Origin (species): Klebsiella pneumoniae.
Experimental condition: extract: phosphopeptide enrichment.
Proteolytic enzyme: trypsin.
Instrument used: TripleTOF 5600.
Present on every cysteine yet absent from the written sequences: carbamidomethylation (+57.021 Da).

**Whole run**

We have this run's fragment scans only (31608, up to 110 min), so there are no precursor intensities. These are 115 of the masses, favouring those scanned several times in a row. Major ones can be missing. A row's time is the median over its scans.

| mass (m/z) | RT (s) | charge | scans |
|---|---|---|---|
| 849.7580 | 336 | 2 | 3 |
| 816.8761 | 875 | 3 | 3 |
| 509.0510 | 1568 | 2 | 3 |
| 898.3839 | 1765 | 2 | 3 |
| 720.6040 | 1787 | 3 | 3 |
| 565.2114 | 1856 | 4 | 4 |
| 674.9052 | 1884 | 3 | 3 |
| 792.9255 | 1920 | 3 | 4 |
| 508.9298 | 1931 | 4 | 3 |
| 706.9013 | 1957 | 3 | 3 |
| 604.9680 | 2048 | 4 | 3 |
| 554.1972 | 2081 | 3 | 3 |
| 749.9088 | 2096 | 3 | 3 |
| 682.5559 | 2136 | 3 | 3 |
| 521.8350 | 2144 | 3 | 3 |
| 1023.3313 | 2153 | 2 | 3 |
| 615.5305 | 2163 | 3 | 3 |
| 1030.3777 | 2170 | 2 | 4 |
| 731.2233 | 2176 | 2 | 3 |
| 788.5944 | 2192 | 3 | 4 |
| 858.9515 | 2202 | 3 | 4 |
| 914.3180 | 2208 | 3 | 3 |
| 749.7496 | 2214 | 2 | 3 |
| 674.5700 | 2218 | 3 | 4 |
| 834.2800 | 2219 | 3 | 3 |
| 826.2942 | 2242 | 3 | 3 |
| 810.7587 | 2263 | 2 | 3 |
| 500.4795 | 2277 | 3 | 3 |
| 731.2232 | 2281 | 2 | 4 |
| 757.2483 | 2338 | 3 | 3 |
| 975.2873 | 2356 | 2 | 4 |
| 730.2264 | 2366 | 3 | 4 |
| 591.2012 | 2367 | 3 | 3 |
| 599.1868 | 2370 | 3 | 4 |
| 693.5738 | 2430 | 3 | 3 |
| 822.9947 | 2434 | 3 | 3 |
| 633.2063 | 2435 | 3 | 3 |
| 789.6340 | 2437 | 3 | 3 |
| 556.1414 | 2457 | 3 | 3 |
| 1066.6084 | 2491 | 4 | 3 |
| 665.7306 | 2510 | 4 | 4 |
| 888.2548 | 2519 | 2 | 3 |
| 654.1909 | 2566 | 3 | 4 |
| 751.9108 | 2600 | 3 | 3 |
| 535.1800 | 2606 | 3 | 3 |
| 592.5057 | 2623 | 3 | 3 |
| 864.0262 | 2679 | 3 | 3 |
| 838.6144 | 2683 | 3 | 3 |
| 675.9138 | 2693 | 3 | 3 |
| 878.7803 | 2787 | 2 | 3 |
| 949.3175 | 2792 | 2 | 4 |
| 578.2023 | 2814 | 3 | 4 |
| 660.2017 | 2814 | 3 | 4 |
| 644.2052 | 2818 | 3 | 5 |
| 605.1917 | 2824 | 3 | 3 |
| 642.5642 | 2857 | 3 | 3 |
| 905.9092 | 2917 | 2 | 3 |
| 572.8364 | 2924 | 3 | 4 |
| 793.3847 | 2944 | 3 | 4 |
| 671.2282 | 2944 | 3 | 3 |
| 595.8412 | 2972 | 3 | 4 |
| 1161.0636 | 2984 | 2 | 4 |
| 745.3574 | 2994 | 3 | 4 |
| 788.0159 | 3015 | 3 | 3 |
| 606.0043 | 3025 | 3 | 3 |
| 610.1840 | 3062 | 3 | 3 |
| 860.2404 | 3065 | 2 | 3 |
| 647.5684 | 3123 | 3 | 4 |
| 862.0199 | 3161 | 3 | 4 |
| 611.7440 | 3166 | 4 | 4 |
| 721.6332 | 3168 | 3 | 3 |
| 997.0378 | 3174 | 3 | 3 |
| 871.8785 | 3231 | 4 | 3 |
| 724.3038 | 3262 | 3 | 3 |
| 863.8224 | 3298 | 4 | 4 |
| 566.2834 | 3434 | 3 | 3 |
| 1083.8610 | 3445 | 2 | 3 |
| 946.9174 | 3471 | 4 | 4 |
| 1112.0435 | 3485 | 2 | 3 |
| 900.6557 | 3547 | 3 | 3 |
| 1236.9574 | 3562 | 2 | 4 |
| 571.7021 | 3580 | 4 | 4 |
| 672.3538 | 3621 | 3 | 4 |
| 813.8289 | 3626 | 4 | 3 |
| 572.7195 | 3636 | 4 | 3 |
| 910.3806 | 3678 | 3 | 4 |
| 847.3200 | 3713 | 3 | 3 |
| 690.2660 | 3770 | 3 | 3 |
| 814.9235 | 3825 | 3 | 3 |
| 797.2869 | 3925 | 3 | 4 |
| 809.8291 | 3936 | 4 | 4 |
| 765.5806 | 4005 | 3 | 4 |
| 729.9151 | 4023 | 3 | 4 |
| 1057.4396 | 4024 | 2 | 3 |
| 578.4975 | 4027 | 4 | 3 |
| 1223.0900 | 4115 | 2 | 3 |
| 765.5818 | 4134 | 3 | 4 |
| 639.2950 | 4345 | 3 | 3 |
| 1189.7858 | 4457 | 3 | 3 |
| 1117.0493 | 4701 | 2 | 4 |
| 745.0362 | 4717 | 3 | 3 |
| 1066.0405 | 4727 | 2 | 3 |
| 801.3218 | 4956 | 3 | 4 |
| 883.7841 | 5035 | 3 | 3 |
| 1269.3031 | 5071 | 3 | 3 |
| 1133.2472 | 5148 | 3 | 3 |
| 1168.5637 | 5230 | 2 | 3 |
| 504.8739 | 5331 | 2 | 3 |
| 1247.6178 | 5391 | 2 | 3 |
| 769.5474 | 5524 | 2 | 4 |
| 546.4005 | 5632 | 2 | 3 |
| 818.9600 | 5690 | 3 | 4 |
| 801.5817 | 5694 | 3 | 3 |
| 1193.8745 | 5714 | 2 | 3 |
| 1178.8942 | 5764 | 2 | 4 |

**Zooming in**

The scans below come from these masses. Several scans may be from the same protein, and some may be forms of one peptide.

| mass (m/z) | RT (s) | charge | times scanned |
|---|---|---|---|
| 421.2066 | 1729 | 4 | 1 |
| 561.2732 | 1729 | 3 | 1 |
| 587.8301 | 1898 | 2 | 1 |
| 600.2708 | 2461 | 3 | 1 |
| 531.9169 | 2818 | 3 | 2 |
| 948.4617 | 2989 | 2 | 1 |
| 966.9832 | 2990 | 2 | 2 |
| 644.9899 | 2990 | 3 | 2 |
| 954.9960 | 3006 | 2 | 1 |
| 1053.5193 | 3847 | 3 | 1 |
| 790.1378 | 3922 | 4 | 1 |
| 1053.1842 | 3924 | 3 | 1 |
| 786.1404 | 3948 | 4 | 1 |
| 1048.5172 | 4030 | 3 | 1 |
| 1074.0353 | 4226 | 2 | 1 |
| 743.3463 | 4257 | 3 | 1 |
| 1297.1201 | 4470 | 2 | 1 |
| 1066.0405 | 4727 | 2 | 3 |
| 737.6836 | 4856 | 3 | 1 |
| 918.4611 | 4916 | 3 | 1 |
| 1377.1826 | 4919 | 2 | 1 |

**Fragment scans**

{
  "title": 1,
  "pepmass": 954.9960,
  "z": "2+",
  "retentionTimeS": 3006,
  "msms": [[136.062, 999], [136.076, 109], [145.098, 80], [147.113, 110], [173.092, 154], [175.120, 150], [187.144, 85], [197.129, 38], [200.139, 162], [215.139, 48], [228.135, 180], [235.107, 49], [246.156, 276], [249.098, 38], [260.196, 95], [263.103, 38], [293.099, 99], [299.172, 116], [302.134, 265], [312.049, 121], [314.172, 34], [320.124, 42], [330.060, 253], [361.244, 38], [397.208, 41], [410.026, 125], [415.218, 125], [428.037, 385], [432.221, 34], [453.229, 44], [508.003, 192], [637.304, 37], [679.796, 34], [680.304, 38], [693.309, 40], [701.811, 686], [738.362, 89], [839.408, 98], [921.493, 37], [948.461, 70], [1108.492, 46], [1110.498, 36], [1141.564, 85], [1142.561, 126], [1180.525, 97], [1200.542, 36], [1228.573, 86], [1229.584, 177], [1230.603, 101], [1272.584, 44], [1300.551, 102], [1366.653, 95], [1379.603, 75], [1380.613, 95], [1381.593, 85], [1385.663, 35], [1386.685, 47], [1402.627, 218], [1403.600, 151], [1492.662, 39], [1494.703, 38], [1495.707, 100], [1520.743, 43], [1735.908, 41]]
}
Explained peaks: 136.08: immonium Y; 147.11: y1+; 235.11: a2+; 260.20: y2+; 263.10: b2+; 320.12: b3+; 361.24: y3+; 1272.58: b11+; 1385.66: b12+
Suggested sequence: DFGIDRPQQNTLYTLK
Confidence: very likely
Other possibilities: none in contention
Source protein: 3-hydroxy-5-phosphonooxypentane-2,4-dione thiolase (lsrF, A6TEB4)

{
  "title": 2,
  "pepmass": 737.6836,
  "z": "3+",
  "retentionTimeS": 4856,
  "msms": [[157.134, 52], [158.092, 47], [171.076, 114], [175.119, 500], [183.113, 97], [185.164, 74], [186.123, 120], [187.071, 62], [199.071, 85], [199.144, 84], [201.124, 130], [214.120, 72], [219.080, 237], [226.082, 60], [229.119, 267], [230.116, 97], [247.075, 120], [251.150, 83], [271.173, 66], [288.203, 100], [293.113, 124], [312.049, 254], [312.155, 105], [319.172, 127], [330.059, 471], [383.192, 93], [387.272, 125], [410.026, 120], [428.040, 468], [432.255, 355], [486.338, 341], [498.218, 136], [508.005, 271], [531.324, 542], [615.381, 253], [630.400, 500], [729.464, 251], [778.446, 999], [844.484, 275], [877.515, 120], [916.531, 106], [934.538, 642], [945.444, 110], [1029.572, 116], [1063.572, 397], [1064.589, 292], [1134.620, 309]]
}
Explained peaks: 158.09: y1-NH3+; 175.12: y1+; 219.08: a2+; 247.08: b2+; 319.17: y3+; 432.26: y4+; 531.32: y5+; 630.40: y6+; 729.46: y7+; 844.48: y8+; 1029.57: y10+
Suggested sequence: DMVNELAS(ph)EINADVVVIGSR
Confidence: very likely
Other possibilities: none in contention
Source protein: Universal stress protein G (uspG, A0A0V9IU63)

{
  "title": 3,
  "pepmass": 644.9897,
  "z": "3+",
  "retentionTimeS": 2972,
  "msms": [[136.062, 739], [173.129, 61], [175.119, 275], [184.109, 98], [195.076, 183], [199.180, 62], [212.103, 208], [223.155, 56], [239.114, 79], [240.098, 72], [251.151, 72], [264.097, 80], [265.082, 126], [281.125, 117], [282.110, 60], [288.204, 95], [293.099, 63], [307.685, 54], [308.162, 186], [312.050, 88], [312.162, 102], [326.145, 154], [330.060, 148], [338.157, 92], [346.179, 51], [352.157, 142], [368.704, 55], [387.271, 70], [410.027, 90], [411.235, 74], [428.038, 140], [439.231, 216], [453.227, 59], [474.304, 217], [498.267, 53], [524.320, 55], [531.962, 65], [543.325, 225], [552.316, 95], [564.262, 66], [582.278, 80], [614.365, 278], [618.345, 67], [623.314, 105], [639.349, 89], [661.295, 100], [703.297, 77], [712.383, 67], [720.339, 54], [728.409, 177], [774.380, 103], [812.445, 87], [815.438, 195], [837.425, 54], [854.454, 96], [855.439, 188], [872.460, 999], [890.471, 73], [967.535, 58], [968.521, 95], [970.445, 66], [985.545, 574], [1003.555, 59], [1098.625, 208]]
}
Explained peaks: 175.12: y1+; 184.11: a2+; 195.08: b2-NH3+; 212.10: b2+; 223.16: internal HL-CO; 239.11: internal TH; 251.15: internal HL; 281.13: b3-H2O+; 282.11: b3-NH3+; 288.20: y2+; 307.69: y6-H3PO4++; 326.15: internal STH; 387.27: y3+; 439.23: internal ISTH; 474.30: y4+; 543.33: y5-H3PO4+; 614.37: y6-H3PO4+; 618.35: y12-H3PO4++; 623.31: internal PSISTH; 712.38: y14-H3PO4++; 720.34: b7-NH3+; 728.41: y7-H3PO4+; 812.45: y16-H3PO4++; 815.44: y8-H3PO4+; 872.46: y9-H3PO4+; 970.45: y9+; 985.55: y10-H3PO4+; 1098.63: y11-H3PO4+
Suggested sequence: NPSISTHLLGSNAS(ph)SVIR
Confidence: very likely
Other possibilities: none in contention
Source protein: Universal stress protein G (uspG, A0A0V9IU63)

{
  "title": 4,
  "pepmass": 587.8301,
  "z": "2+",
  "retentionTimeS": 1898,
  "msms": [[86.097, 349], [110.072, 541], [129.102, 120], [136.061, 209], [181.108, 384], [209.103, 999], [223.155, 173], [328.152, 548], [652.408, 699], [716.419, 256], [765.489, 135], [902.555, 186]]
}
Explained peaks: 86.10: immonium L/I; 110.07: immonium H; 181.11: a2+; 209.10: b2+; 328.15: b3-H2O+; 716.42: y6+; 902.56: y8-CH4SO+
Suggested sequence: HAHIPVM(ox)VVR
Confidence: toss-up
Other possibilities: none in contention
Source protein: Universal stress protein G (uspG, A0A0V9IU63), if the peptide is right

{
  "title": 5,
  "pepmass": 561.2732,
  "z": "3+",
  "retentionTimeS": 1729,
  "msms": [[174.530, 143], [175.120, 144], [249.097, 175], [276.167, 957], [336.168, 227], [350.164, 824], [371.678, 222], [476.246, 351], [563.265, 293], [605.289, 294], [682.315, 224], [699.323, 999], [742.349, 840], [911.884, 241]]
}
Explained peaks: 175.12: y1+; 276.17: y2+; 350.16: b5++; 371.68: y6++; 476.25: y4+; 605.29: y5+; 699.32: b5+; 742.35: y6+
Suggested sequence: RFEEHLQHEAETR
Confidence: near certain
Other possibilities: none in contention
Source protein: Universal stress protein G (uspG, A0A0V9IU63)

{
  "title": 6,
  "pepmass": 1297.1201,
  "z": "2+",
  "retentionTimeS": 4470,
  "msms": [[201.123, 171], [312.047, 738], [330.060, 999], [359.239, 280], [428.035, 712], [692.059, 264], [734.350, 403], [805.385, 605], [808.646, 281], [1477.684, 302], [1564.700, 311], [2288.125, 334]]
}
Explained peaks: 359.24: y3+; 734.35: y6+; 805.39: y7+; 1477.68: y13+; 1564.70: y14+
Suggested sequence: ASGGNSILSELSNECVAVAMEDALR
Confidence: toss-up
Other possibilities: none in contention
Source protein: 3-hydroxy-5-phosphonooxypentane-2,4-dione thiolase (lsrF, A6TEB4), if the peptide is right

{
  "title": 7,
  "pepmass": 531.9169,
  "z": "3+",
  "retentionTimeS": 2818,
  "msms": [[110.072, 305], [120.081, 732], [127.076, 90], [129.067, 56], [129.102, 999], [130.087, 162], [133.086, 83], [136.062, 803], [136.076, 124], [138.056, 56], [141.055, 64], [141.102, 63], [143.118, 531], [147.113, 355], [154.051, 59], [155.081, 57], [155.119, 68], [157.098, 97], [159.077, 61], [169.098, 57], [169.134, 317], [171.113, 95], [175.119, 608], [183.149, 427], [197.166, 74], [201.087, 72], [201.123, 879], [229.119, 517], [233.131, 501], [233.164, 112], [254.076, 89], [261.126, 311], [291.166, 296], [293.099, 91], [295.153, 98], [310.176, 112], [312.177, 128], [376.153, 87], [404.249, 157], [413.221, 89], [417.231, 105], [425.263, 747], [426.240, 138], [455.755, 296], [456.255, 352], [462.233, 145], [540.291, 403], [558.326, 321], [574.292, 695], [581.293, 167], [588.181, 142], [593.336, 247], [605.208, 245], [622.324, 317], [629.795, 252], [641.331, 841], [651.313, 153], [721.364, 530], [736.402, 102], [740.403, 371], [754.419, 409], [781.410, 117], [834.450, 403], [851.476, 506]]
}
Explained peaks: 110.07: immonium H; 175.12: y1+; 233.13: a2+; 261.13: b2+; 295.15: y2-NH3+; 312.18: y2+; 376.15: b3+; 417.23: y7-H2O++; 425.26: y3+; 426.24: y7++; 540.29: y4+; 641.33: y5+; 736.40: y6-H2O+; 754.42: y6+; 834.45: y7-NH3+; 851.48: y7+
Suggested sequence: M(ox)IDS(ph)SLPLTDIHR
Confidence: likely
Other possibilities: M(ox)IDSS(ph)LPLTDIHR [long shot]
Source protein: Adenosine deaminase (add, A6T9W8)

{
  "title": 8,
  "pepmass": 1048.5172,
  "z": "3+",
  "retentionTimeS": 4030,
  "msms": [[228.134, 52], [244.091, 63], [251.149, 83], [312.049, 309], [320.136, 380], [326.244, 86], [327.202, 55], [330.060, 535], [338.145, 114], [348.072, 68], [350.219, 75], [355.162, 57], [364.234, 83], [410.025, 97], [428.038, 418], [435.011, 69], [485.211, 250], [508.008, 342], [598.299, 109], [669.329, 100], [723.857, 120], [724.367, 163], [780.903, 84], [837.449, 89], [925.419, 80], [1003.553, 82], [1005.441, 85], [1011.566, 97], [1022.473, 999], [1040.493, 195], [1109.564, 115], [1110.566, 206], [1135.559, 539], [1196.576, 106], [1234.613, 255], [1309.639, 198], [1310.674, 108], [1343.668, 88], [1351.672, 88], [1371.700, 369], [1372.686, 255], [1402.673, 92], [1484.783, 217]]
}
Explained peaks: 244.09: internal QD; 251.15: internal IH; 320.14: b3-H2O+; 338.15: b3+; 350.22: internal VIH; 364.23: internal IHL; 485.21: b4+; 598.30: b5+; 669.33: b6+; 723.86: b13++; 925.42: y9-H3PO4+; 1011.57: b18++; 1022.47: b9-H2O+; 1040.49: b9+; 1135.56: y11-H3PO4+; 1196.58: b11+; 1234.61: y12-H3PO4+; 1309.64: b12+; 1371.70: y13-H3PO4+; 1484.78: y14-H3PO4+
Suggested sequence: HAEFLAQQDGVIHLLHVLPGSAS(ph)FTMSR via the M+2 peak
Confidence: long shot
Other possibilities: HAEFLAQQDGVIHLLHVLPGSASFTMS(ph)R via the M+2 peak [long shot]; HAEFLAQQDGVIHLLHVLPGS(ph)ASFTMSR via the M+2 peak [long shot]; HAEFLAQQDGVIHLLHVLPGSASFT(ph)MSR via the M+2 peak [long shot]
Source protein: Universal stress protein G (uspG, A0A0V9IU63)

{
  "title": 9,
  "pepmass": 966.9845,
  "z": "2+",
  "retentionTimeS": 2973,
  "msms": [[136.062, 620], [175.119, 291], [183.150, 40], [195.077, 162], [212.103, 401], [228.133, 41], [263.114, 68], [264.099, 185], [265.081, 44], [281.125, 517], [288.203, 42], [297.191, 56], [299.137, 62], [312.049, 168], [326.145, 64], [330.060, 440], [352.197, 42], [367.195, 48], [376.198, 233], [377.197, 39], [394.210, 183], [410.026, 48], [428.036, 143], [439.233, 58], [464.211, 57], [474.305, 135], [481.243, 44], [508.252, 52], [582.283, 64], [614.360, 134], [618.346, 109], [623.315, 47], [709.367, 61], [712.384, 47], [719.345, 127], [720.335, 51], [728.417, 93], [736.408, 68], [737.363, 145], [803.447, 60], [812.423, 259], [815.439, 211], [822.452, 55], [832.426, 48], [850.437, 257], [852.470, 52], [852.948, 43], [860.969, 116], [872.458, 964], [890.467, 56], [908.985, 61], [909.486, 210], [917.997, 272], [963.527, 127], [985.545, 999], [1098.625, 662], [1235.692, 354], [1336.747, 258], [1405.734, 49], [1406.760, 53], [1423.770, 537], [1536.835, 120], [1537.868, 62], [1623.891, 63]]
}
The same neutral mass as scan 3, at another charge and at about the same time. Shared peaks include that scan's b2+, y1+, y2+ and y4+.
Explained peaks: 175.12: y1+; 195.08: b2-NH3+; 212.10: b2+; 281.13: b3-H2O+; 288.20: y2+; 299.14: b3+; 326.15: internal STH; 352.20: internal THL; 394.21: b4-H2O+; 439.23: internal ISTH; 474.31: y4+; 481.24: b5-H2O+; 582.28: b6-H2O+; 614.36: y6-H3PO4+; 618.35: y12-H3PO4++; 623.32: internal PSISTH; 709.37: a7+; 712.38: y14-H3PO4++; 719.35: b7-H2O+; 720.34: b7-NH3+; 737.36: b7+; 815.44: y8-H3PO4+; 822.45: a8+; 832.43: b8-H2O+; 850.44: b8+; 860.97: y17-H3PO4++; 872.46: y9-H3PO4+; 918.00: prec-H3PO4++; 963.53: b9+; 985.55: y10-H3PO4+; 1098.63: y11-H3PO4+; 1235.69: y12-H3PO4+; 1336.75: y13-H3PO4+; 1423.77: y14-H3PO4+; 1536.84: y15-H3PO4+; 1623.89: y16-H3PO4+
Suggested sequence: NPSISTHLLGSNAS(ph)SVIR
Confidence: very likely
Other possibilities: none in contention
Source protein: Universal stress protein G (uspG, A0A0V9IU63)

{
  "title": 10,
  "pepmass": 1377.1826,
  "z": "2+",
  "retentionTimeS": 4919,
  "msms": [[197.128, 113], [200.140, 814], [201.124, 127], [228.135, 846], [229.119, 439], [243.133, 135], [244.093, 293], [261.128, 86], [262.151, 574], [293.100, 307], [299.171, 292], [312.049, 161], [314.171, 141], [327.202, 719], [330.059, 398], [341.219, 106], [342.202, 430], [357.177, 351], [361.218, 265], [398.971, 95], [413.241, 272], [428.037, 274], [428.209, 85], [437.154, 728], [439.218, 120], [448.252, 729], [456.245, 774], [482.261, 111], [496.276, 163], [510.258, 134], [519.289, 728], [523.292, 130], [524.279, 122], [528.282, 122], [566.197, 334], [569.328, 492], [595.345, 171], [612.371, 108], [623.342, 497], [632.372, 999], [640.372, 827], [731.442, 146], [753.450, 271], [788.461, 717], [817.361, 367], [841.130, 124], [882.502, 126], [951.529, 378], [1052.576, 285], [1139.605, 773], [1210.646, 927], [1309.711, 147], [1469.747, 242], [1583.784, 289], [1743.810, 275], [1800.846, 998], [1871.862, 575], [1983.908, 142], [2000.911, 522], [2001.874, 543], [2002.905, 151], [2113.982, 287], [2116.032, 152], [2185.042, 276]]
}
Explained peaks: 200.14: a2+; 201.12: internal VE-CO; 228.14: b2+; 229.12: internal VE; 243.13: internal EL; 262.15: y2+; 314.17: internal ELA; 327.20: b3+; 341.22: internal GVLA; 342.20: internal IVE; 361.22: y3+; 413.24: internal VELA; 439.22: b4-NH3+; 448.25: y4+; 456.25: b4+; 519.29: y5+; 569.33: b5+; 612.37: a6+; 623.34: b6-NH3+; 632.37: y6+; 640.37: b6+; 731.44: y7+; 753.45: b7+; 788.46: y8+; 882.50: b8+; 951.53: y9+; 1052.58: y10+; 1139.61: y11+; 1210.65: y12+; 1309.71: y13+; 1469.75: y14+; 1583.78: y15+; 1743.81: y16+; 1800.85: y17+; 1871.86: y18+; 1983.91: y19-NH3+; 2000.91: y19+; 2113.98: y20+; 2185.04: y21+
Suggested sequence: NIVELAIEAGCNCVASTYGVLASVSR
Confidence: near certain
Other possibilities: none in contention
Source protein: Fructose-bisphosphate aldolase class 1 (fbaB, A0AB74GY96)

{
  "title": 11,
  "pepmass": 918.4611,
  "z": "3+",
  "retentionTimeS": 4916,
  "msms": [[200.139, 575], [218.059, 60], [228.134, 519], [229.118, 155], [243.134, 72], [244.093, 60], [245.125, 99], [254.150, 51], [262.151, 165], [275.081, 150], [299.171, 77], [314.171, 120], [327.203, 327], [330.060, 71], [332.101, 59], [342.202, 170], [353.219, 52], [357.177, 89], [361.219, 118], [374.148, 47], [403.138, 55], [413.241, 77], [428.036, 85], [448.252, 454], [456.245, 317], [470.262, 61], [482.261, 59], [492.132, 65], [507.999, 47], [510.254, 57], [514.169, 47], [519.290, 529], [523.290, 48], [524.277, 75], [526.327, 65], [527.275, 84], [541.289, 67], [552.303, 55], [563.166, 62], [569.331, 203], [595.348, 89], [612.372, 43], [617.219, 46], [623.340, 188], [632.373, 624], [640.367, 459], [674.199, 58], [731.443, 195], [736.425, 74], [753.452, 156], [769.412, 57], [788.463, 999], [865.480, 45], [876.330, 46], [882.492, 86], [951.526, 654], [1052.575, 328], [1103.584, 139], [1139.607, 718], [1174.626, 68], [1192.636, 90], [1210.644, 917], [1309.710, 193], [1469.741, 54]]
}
The same neutral mass as scan 10, at another charge and at about the same time. The peaks in common include that scan's y7+, y8+, y9+, y10+, y11+, y12+, y13+ and y14+.
Explained peaks: 200.14: a2+; 218.06: internal GC; 228.13: b2+; 229.12: internal VE; 243.13: internal EL; 245.13: y2-NH3+; 262.15: y2+; 275.08: internal CN; 314.17: internal ELA; 327.20: b3+; 332.10: internal GCN; 342.20: internal IVE; 361.22: y3+; 374.15: internal NCV; 403.14: internal AGCN; 413.24: internal VELA; 448.25: y4+; 456.25: b4+; 492.13: internal GCNC; 519.29: y5+; 552.30: b5-NH3+; 569.33: b5+; 612.37: a6+; 623.34: b6-NH3+; 632.37: y6+; 640.37: b6+; 731.44: y7+; 736.43: b7-NH3+; 753.45: b7+; 788.46: y8+; 882.49: b8+; 951.53: y9+; 1052.58: y10+; 1139.61: y11+; 1192.64: y12-H2O+; 1210.64: y12+; 1309.71: y13+; 1469.74: y14+
Suggested sequence: NIVELAIEAGCNCVASTYGVLASVSR
Confidence: near certain
Other possibilities: none in contention
Source protein: Fructose-bisphosphate aldolase class 1 (fbaB, A0AB74GY96)

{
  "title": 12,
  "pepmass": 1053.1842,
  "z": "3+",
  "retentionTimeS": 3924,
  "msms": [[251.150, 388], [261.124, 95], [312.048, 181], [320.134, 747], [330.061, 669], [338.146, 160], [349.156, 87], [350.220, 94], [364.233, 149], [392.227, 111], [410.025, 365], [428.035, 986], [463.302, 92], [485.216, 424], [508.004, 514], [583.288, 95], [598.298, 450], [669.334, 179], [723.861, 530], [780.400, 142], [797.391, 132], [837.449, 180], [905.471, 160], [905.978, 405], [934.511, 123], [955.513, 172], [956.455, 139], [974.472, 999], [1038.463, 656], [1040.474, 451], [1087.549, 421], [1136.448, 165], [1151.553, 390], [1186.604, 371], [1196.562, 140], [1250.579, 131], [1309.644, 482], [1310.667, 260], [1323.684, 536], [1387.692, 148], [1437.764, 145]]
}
Explained peaks: 251.15: internal IH; 320.13: b3-H2O+; 338.15: b3+; 350.22: internal VIH; 364.23: internal IHL; 463.30: internal VIHL; 485.22: b4+; 598.30: b5+; 669.33: b6+; 723.86: b13++; 780.40: b14++; 797.39: b7+; 905.47: b16++; 1038.46: y10-H3PO4+; 1040.47: b9+; 1136.45: y10+; 1151.55: y11-H3PO4+; 1196.56: b11+; 1309.64: b12+; 1387.69: y13-H3PO4+
Suggested sequence: HAEFLAQQDGVIHLLHVLPGSAS(ph)FTM(ox)SR
Confidence: long shot
Other possibilities: HAEFLAQQDGVIHLLHVLPGS(ph)ASFTM(ox)SR [long shot]; HAEFLAQQDGVIHLLHVLPGSASFTM(ox)S(ph)R [long shot]; HAEFLAQQDGVIHLLHVLPGSASFT(ph)M(ox)SR [long shot]
Source protein: Universal stress protein G (uspG, A0A0V9IU63)

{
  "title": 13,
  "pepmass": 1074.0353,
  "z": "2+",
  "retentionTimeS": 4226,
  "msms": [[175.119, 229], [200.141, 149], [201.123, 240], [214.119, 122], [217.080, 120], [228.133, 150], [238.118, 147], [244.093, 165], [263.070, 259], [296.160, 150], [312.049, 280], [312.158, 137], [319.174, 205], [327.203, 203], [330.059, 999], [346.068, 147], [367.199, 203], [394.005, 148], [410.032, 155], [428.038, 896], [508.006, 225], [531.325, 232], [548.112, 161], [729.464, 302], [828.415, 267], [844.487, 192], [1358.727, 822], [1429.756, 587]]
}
Against scan 2, the neutral mass is about 63.97 Da lighter. Recurring here: that scan's y1+, y3+, y5+, y7+ and y8+.
Explained peaks: 175.12: y1+; 263.07: b2+; 319.17: y3+; 531.33: y5+; 729.46: y7+; 844.49: y8+; 1358.73: y13+; 1429.76: y14+
Suggested sequence: DM(ox)VNELASEINADVVVIGSR
Confidence: very likely
Other possibilities: none in contention
Source protein: Universal stress protein G (uspG, A0A0V9IU63)

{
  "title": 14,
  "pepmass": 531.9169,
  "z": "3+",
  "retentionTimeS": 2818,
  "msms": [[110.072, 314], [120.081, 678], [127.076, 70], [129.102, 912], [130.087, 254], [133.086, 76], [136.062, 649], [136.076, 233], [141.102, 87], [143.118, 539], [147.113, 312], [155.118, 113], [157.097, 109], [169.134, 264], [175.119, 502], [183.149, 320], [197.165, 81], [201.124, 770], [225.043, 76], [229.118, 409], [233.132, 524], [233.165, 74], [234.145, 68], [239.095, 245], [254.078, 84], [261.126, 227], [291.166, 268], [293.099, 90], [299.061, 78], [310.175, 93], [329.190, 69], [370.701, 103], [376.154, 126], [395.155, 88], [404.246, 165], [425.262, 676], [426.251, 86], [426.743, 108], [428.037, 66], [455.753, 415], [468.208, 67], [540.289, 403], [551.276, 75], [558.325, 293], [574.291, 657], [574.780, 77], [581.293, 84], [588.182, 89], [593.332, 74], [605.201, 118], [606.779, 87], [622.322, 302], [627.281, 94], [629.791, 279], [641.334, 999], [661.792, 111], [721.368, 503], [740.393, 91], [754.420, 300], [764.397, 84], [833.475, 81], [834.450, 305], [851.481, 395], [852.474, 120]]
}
Explained peaks: 110.07: immonium H; 175.12: y1+; 233.13: a2+; 261.13: b2+; 376.15: b3+; 425.26: y3+; 540.29: y4+; 641.33: y5+; 754.42: y6+; 834.45: y7-NH3+; 851.48: y7+
Suggested sequence: M(ox)IDS(ph)SLPLTDIHR
Confidence: toss-up
Other possibilities: M(ox)IDSS(ph)LPLTDIHR [long shot]
Source protein: Adenosine deaminase (add, A6T9W8)

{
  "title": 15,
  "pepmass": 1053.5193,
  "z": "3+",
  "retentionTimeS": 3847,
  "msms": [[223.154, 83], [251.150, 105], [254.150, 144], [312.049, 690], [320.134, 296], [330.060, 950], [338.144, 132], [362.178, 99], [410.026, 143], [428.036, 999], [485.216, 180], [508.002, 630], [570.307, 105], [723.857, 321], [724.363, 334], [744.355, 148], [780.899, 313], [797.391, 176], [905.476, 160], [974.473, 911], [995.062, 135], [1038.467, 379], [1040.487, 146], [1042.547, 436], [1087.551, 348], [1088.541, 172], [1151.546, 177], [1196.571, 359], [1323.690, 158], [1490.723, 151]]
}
Explained peaks: 320.13: b3-H2O+; 338.14: b3+; 485.22: b4+; 723.86: b13++; 724.36: b13++ isotope; 797.39: b7+; 905.48: b16++; 1038.47: y10-H3PO4+; 1040.49: b9+; 1151.55: y11-H3PO4+; 1196.57: b11+
Suggested sequence: HAEFLAQQDGVIHLLHVLPGSAS(ph)FTM(ox)SR via the M+1 peak
Confidence: long shot
Other possibilities: HAEFLAQQDGVIHLLHVLPGSASFTM(ox)S(ph)R via the M+1 peak [long shot]; HAEFLAQQDGVIHLLHVLPGS(ph)ASFTM(ox)SR via the M+1 peak [long shot]; HAEFLAQQDGVIHLLHVLPGSASFT(ph)M(ox)SR via the M+1 peak [long shot]
Source protein: Universal stress protein G (uspG, A0A0V9IU63)

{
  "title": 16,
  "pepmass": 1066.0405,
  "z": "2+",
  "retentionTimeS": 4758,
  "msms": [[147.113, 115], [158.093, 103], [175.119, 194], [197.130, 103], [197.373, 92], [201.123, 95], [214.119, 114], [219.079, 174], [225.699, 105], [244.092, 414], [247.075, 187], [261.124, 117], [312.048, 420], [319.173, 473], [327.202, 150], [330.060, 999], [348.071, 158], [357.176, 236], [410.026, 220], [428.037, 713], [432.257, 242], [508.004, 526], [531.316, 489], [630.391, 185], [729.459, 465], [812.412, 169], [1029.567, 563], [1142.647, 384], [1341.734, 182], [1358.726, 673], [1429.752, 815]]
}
Relative to scan 13, the neutral mass is about 15.99 Da lighter. Recurring here: that scan's y1+, y3+, y5+, y7+, y13+ and y14+. Shifted by that mass: that scan's b2+ to 247.08.
Explained peaks: 158.09: y1-NH3+; 175.12: y1+; 214.12: internal VN; 219.08: a2+; 244.09: internal NE; 247.08: b2+; 319.17: y3+; 357.18: internal NEL; 432.26: y4+; 531.32: y5+; 630.39: y6+; 729.46: y7+; 1029.57: y10+; 1142.65: y11+; 1358.73: y13+; 1429.75: y14+
Suggested sequence: DMVNELASEINADVVVIGSR
Confidence: near certain
Other possibilities: none in contention
Source protein: Universal stress protein G (uspG, A0A0V9IU63)

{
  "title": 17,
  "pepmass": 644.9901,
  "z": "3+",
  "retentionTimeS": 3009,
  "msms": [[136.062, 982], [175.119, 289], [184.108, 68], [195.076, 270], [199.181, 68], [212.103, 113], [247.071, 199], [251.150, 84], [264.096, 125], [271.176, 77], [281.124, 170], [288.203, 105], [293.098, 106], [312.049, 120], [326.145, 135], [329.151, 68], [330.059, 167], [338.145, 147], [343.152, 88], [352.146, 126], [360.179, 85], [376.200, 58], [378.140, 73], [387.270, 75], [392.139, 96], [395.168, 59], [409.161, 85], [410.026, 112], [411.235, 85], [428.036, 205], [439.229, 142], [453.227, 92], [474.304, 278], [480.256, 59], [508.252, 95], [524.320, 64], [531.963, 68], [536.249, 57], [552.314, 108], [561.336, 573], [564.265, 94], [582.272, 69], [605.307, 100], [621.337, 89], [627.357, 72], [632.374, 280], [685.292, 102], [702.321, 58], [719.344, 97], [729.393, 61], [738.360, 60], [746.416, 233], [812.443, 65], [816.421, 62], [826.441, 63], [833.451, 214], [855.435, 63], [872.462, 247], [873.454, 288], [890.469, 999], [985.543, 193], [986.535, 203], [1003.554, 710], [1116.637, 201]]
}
Same precursor as scan 3. A modification may sit on another residue here, which would move the fragments between the two sites. The peaks in common include scan 3's b2+, y1+, y2+, y3+ and y4+.
Explained peaks: 175.12: y1+; 184.11: a2+; 195.08: b2-NH3+; 212.10: b2+; 251.15: internal HL; 271.18: y2-NH3+; 281.12: b3-H3PO4+; 288.20: y2+; 326.15: internal STH; 360.18: b7-H3PO4++; 378.14: internal PS(ph)I; 387.27: y3+; 439.23: internal ISTH; 474.30: y4+; 561.34: y5+; 627.36: y12++; 632.37: y6+; 719.34: b7-H3PO4+; 729.39: y7-NH3+; 746.42: y7+; 812.44: y16-H3PO4++; 816.42: y8-NH3+; 833.45: y8+; 872.46: y9-H2O+; 890.47: y9+; 985.54: y10-H2O+; 986.54: y10-NH3+; 1003.55: y10+; 1116.64: y11+
Suggested sequence: NPS(ph)ISTHLLGSNASSVIR
Confidence: toss-up
Other possibilities: NPSIS(ph)THLLGSNASSVIR [long shot]; NPSIST(ph)HLLGSNASSVIR [long shot]
Source protein: Universal stress protein G (uspG, A0A0V9IU63)

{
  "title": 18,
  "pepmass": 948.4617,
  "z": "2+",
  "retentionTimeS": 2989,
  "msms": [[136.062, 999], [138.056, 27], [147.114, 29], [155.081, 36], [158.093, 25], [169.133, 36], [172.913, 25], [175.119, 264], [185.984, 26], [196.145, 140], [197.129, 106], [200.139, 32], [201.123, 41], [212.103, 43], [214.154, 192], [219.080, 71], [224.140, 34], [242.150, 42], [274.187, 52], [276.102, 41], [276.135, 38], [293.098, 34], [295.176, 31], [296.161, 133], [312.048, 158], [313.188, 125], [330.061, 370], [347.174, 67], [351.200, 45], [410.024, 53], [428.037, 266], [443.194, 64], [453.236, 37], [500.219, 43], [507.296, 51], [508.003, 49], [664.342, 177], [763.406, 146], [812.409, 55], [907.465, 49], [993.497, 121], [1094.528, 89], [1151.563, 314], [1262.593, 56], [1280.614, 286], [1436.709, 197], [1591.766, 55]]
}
Explained peaks: 158.09: y1-NH3+; 175.12: y1+; 214.15: a2+; 219.08: internal AM(ox); 224.14: b2-H2O+; 242.15: b2+; 274.19: y2+; 276.10: internal AM(ox)G; 295.18: b3-H2O+; 296.16: b3-NH3+; 313.19: b3+; 443.19: b4-NH3+; 500.22: b5-NH3+; 664.34: y5+; 763.41: y6+; 993.50: y8+; 1151.56: y10+; 1262.59: y11-H2O+; 1280.61: y11+; 1436.71: y13+
Suggested sequence: QIAM(ox)GVEGTTEVFNEVR
Confidence: near certain
Other possibilities: none in contention
Source protein: Hemolysin (osmY_3, A0A4P0YGY9)

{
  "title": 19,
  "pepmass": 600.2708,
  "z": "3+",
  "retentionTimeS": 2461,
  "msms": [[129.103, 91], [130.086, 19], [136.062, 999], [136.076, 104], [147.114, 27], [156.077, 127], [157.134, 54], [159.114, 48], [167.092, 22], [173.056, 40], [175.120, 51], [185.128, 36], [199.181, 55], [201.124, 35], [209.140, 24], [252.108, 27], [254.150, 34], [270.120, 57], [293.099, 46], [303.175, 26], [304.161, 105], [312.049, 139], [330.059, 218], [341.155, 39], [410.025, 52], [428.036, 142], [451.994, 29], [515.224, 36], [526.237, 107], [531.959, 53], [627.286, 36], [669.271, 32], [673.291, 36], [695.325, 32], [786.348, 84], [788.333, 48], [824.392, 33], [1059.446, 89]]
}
Explained peaks: 136.08: immonium Y; 156.08: y1+; 173.06: b2+; 252.11: y2-H2O+; 270.12: y2+; 341.16: y3+; 515.22: internal VDYH; 526.24: y5+; 627.29: y6+; 669.27: b6-H2O+; 786.35: b7+; 1059.45: b10+
Suggested sequence: DGVDYHVSADLTGQANH
Confidence: near certain
Other possibilities: none in contention
Source protein: Fructose-bisphosphate aldolase class 1 (fbaB, A0AB74GY96)

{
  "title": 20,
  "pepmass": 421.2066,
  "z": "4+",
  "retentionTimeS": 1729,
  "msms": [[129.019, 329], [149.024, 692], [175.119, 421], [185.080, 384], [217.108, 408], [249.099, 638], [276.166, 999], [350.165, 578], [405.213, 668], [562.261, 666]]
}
Same neutral mass as scan 5, in a different charge state and at about the same time. Recurring here: that scan's b5++, y1+ and y2+.
Explained peaks: 175.12: y1+; 276.17: y2+; 350.17: b5++; 405.21: y3+; 562.26: b4+
Suggested sequence: RFEEHLQHEAETR
Confidence: very likely
Other possibilities: none in contention
Source protein: Universal stress protein G (uspG, A0A0V9IU63)

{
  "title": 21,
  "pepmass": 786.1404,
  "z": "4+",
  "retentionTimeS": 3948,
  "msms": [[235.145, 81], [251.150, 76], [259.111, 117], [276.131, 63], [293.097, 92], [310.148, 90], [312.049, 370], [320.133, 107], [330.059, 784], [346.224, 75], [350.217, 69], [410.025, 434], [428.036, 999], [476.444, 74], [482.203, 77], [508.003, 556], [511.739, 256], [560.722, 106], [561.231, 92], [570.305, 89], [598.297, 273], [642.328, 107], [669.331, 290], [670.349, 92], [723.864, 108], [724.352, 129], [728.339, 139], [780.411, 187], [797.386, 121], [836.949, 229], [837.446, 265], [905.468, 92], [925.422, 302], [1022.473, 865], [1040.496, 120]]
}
Explained peaks: 251.15: internal IH; 310.15: a3+; 320.13: b3-H2O+; 350.22: internal VIH; 511.74: b9-H2O++; 560.72: y10++; 570.31: a5+; 598.30: b5+; 669.33: b6+; 723.86: b13++; 728.34: y6+; 780.41: b14++; 797.39: b7+; 836.95: b15++; 837.45: b15++ isotope; 905.47: b16++; 925.42: y9-H3PO4+; 1022.47: b9-H2O+; 1040.50: b9+
Suggested sequence: HAEFLAQQDGVIHLLHVLPGS(ph)ASFTMSR
Confidence: likely
Other possibilities: none in contention
Source protein: Universal stress protein G (uspG, A0A0V9IU63), if the peptide is right

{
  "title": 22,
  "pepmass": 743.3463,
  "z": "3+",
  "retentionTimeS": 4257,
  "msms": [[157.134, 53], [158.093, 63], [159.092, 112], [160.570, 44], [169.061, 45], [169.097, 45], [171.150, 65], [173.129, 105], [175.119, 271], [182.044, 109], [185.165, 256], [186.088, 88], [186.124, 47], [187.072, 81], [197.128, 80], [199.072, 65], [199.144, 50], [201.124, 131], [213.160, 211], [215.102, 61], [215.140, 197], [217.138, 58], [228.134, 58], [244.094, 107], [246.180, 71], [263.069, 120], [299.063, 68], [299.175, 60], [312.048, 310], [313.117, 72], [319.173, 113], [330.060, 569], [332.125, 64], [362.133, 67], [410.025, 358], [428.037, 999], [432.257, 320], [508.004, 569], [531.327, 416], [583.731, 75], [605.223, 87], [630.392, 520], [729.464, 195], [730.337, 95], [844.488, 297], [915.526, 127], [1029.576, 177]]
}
Explained peaks: 158.09: y1-NH3+; 175.12: y1+; 199.07: b2-CH4SO+; 263.07: b2+; 319.17: y3+; 362.13: b3+; 432.26: y4+; 531.33: y5+; 605.22: b5+; 630.39: y6+; 729.46: y7+; 844.49: y8+; 915.53: y9+; 1029.58: y10+
Suggested sequence: DM(ox)VNELAS(ph)EINADVVVIGSR via the M+1 peak
Confidence: very likely
Other possibilities: DM(ox)VN(deam)ELAS(ph)EINADVVVIGSR [long shot]
Source protein: Universal stress protein G (uspG, A0A0V9IU63)

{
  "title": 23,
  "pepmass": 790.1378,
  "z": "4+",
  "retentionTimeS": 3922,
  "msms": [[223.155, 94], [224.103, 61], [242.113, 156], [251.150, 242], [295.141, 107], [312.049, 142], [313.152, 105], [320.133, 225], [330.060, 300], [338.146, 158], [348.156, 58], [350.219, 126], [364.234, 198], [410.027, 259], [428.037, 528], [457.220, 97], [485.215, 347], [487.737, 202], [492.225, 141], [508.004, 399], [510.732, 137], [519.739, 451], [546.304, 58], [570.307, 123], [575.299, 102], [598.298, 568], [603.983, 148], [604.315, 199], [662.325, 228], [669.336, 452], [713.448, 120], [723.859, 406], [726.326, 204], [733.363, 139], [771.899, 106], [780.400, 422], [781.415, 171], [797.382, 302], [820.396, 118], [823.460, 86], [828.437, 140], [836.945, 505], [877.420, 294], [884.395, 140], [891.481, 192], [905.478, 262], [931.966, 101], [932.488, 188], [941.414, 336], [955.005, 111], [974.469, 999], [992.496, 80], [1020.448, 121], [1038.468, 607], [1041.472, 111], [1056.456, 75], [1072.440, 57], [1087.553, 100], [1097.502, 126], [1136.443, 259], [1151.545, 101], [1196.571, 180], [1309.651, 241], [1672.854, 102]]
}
Explained peaks: 223.16: internal IH-CO; 224.10: internal PGS-H2O; 242.11: internal PGS; 251.15: internal IH; 313.15: internal PGSA; 320.13: b3-H2O+; 338.15: b3+; 348.16: internal AEF; 350.22: internal VIH; 364.23: internal IHL; 457.22: a4+; 485.22: b4+; 492.23: y4-H3PO4+; 519.74: y10-H3PO4++; 570.31: a5+; 598.30: b5+; 603.98: b16+++; 604.32: b16+++ isotope; 669.34: b6+; 723.86: b13++; 726.33: y6-H3PO4+; 780.40: b14++; 828.44: b15-NH3++; 836.95: b15++; 884.40: y8-H3PO4+; 905.48: b16++; 932.49: y17-H3PO4++; 941.41: y9-H3PO4+; 955.01: b17++; 1038.47: y10-H3PO4+; 1072.44: y10-CH4SO+; 1097.50: b10+; 1136.44: y10+; 1151.55: y11-H3PO4+; 1196.57: b11+; 1309.65: b12+
Suggested sequence: HAEFLAQQDGVIHLLHVLPGSASFTM(ox)S(ph)R
Confidence: toss-up
Other possibilities: HAEFLAQQDGVIHLLHVLPGSASFT(ph)M(ox)SR [long shot]; HAEFLAQQDGVIHLLHVLPGSAS(ph)FTM(ox)SR [long shot]
Source protein: Universal stress protein G (uspG, A0A0V9IU63)

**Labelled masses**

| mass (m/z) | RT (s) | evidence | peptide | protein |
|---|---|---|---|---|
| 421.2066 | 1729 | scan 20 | RFEEHLQHEAETR | uspG |
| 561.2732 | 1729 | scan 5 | RFEEHLQHEAETR | uspG |
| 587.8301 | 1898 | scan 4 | HAHIPVM(ox)VVR (uncertain) | uspG, if the peptide is right |
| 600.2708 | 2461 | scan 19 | DGVDYHVSADLTGQANH | fbaB |
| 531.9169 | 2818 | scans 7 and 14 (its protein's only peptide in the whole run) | M(ox)IDS(ph)SLPLTDIHR (site uncertain) | add (rests on one peptide) |
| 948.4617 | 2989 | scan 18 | QIAM(ox)GVEGTTEVFNEVR | Hemolysin (A0A4P0YGY9) |
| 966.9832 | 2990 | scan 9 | NPSISTHLLGSNAS(ph)SVIR | uspG |
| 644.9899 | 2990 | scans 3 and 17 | NPSISTHLLGSNAS(ph)SVIR | uspG |
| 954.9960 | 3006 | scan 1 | DFGIDRPQQNTLYTLK | lsrF |
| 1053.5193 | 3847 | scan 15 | HAEFLAQQDGVIHLLHVLPGSAS(ph)FTM(ox)SR via the M+1 peak (site uncertain) | uspG |
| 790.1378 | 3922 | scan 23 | HAEFLAQQDGVIHLLHVLPGSASFTM(ox)S(ph)R (site uncertain) | uspG |
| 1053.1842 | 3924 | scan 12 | HAEFLAQQDGVIHLLHVLPGSAS(ph)FTM(ox)SR (site uncertain) | uspG |
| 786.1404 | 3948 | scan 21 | HAEFLAQQDGVIHLLHVLPGS(ph)ASFTMSR (uncertain) | uspG, if the peptide is right |
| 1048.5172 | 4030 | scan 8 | HAEFLAQQDGVIHLLHVLPGSAS(ph)FTMSR via the M+2 peak (site uncertain) | uspG |
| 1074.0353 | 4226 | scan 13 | DM(ox)VNELASEINADVVVIGSR | uspG |
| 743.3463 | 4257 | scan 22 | DM(ox)VNELAS(ph)EINADVVVIGSR via the M+1 peak | uspG |
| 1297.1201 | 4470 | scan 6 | ASGGNSILSELSNECVAVAMEDALR (uncertain) | lsrF, if the peptide is right |
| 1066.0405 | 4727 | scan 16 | DMVNELASEINADVVVIGSR | uspG |
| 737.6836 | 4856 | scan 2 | DMVNELAS(ph)EINADVVVIGSR | uspG |
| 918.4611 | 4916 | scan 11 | NIVELAIEAGCNCVASTYGVLASVSR | fbaB |
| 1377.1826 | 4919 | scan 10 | NIVELAIEAGCNCVASTYGVLASVSR | fbaB |

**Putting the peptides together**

- Scans 2, 3, 5, 8, 9, 12, 13, 15, 16, 17, 20, 22 and 23: 4 peptides of Universal stress protein G (uspG, A0A0V9IU63). These scans cover residues 23-50, 57-69 and 95-132 of its 142 residues. Scans 4 and 21 may belong here too.
- Scans 10, 11 and 19: 2 peptides of Fructose-bisphosphate aldolase class 1 (fbaB, A0AB74GY96). These scans cover residues 96-121 and 210-226 of its 350 residues.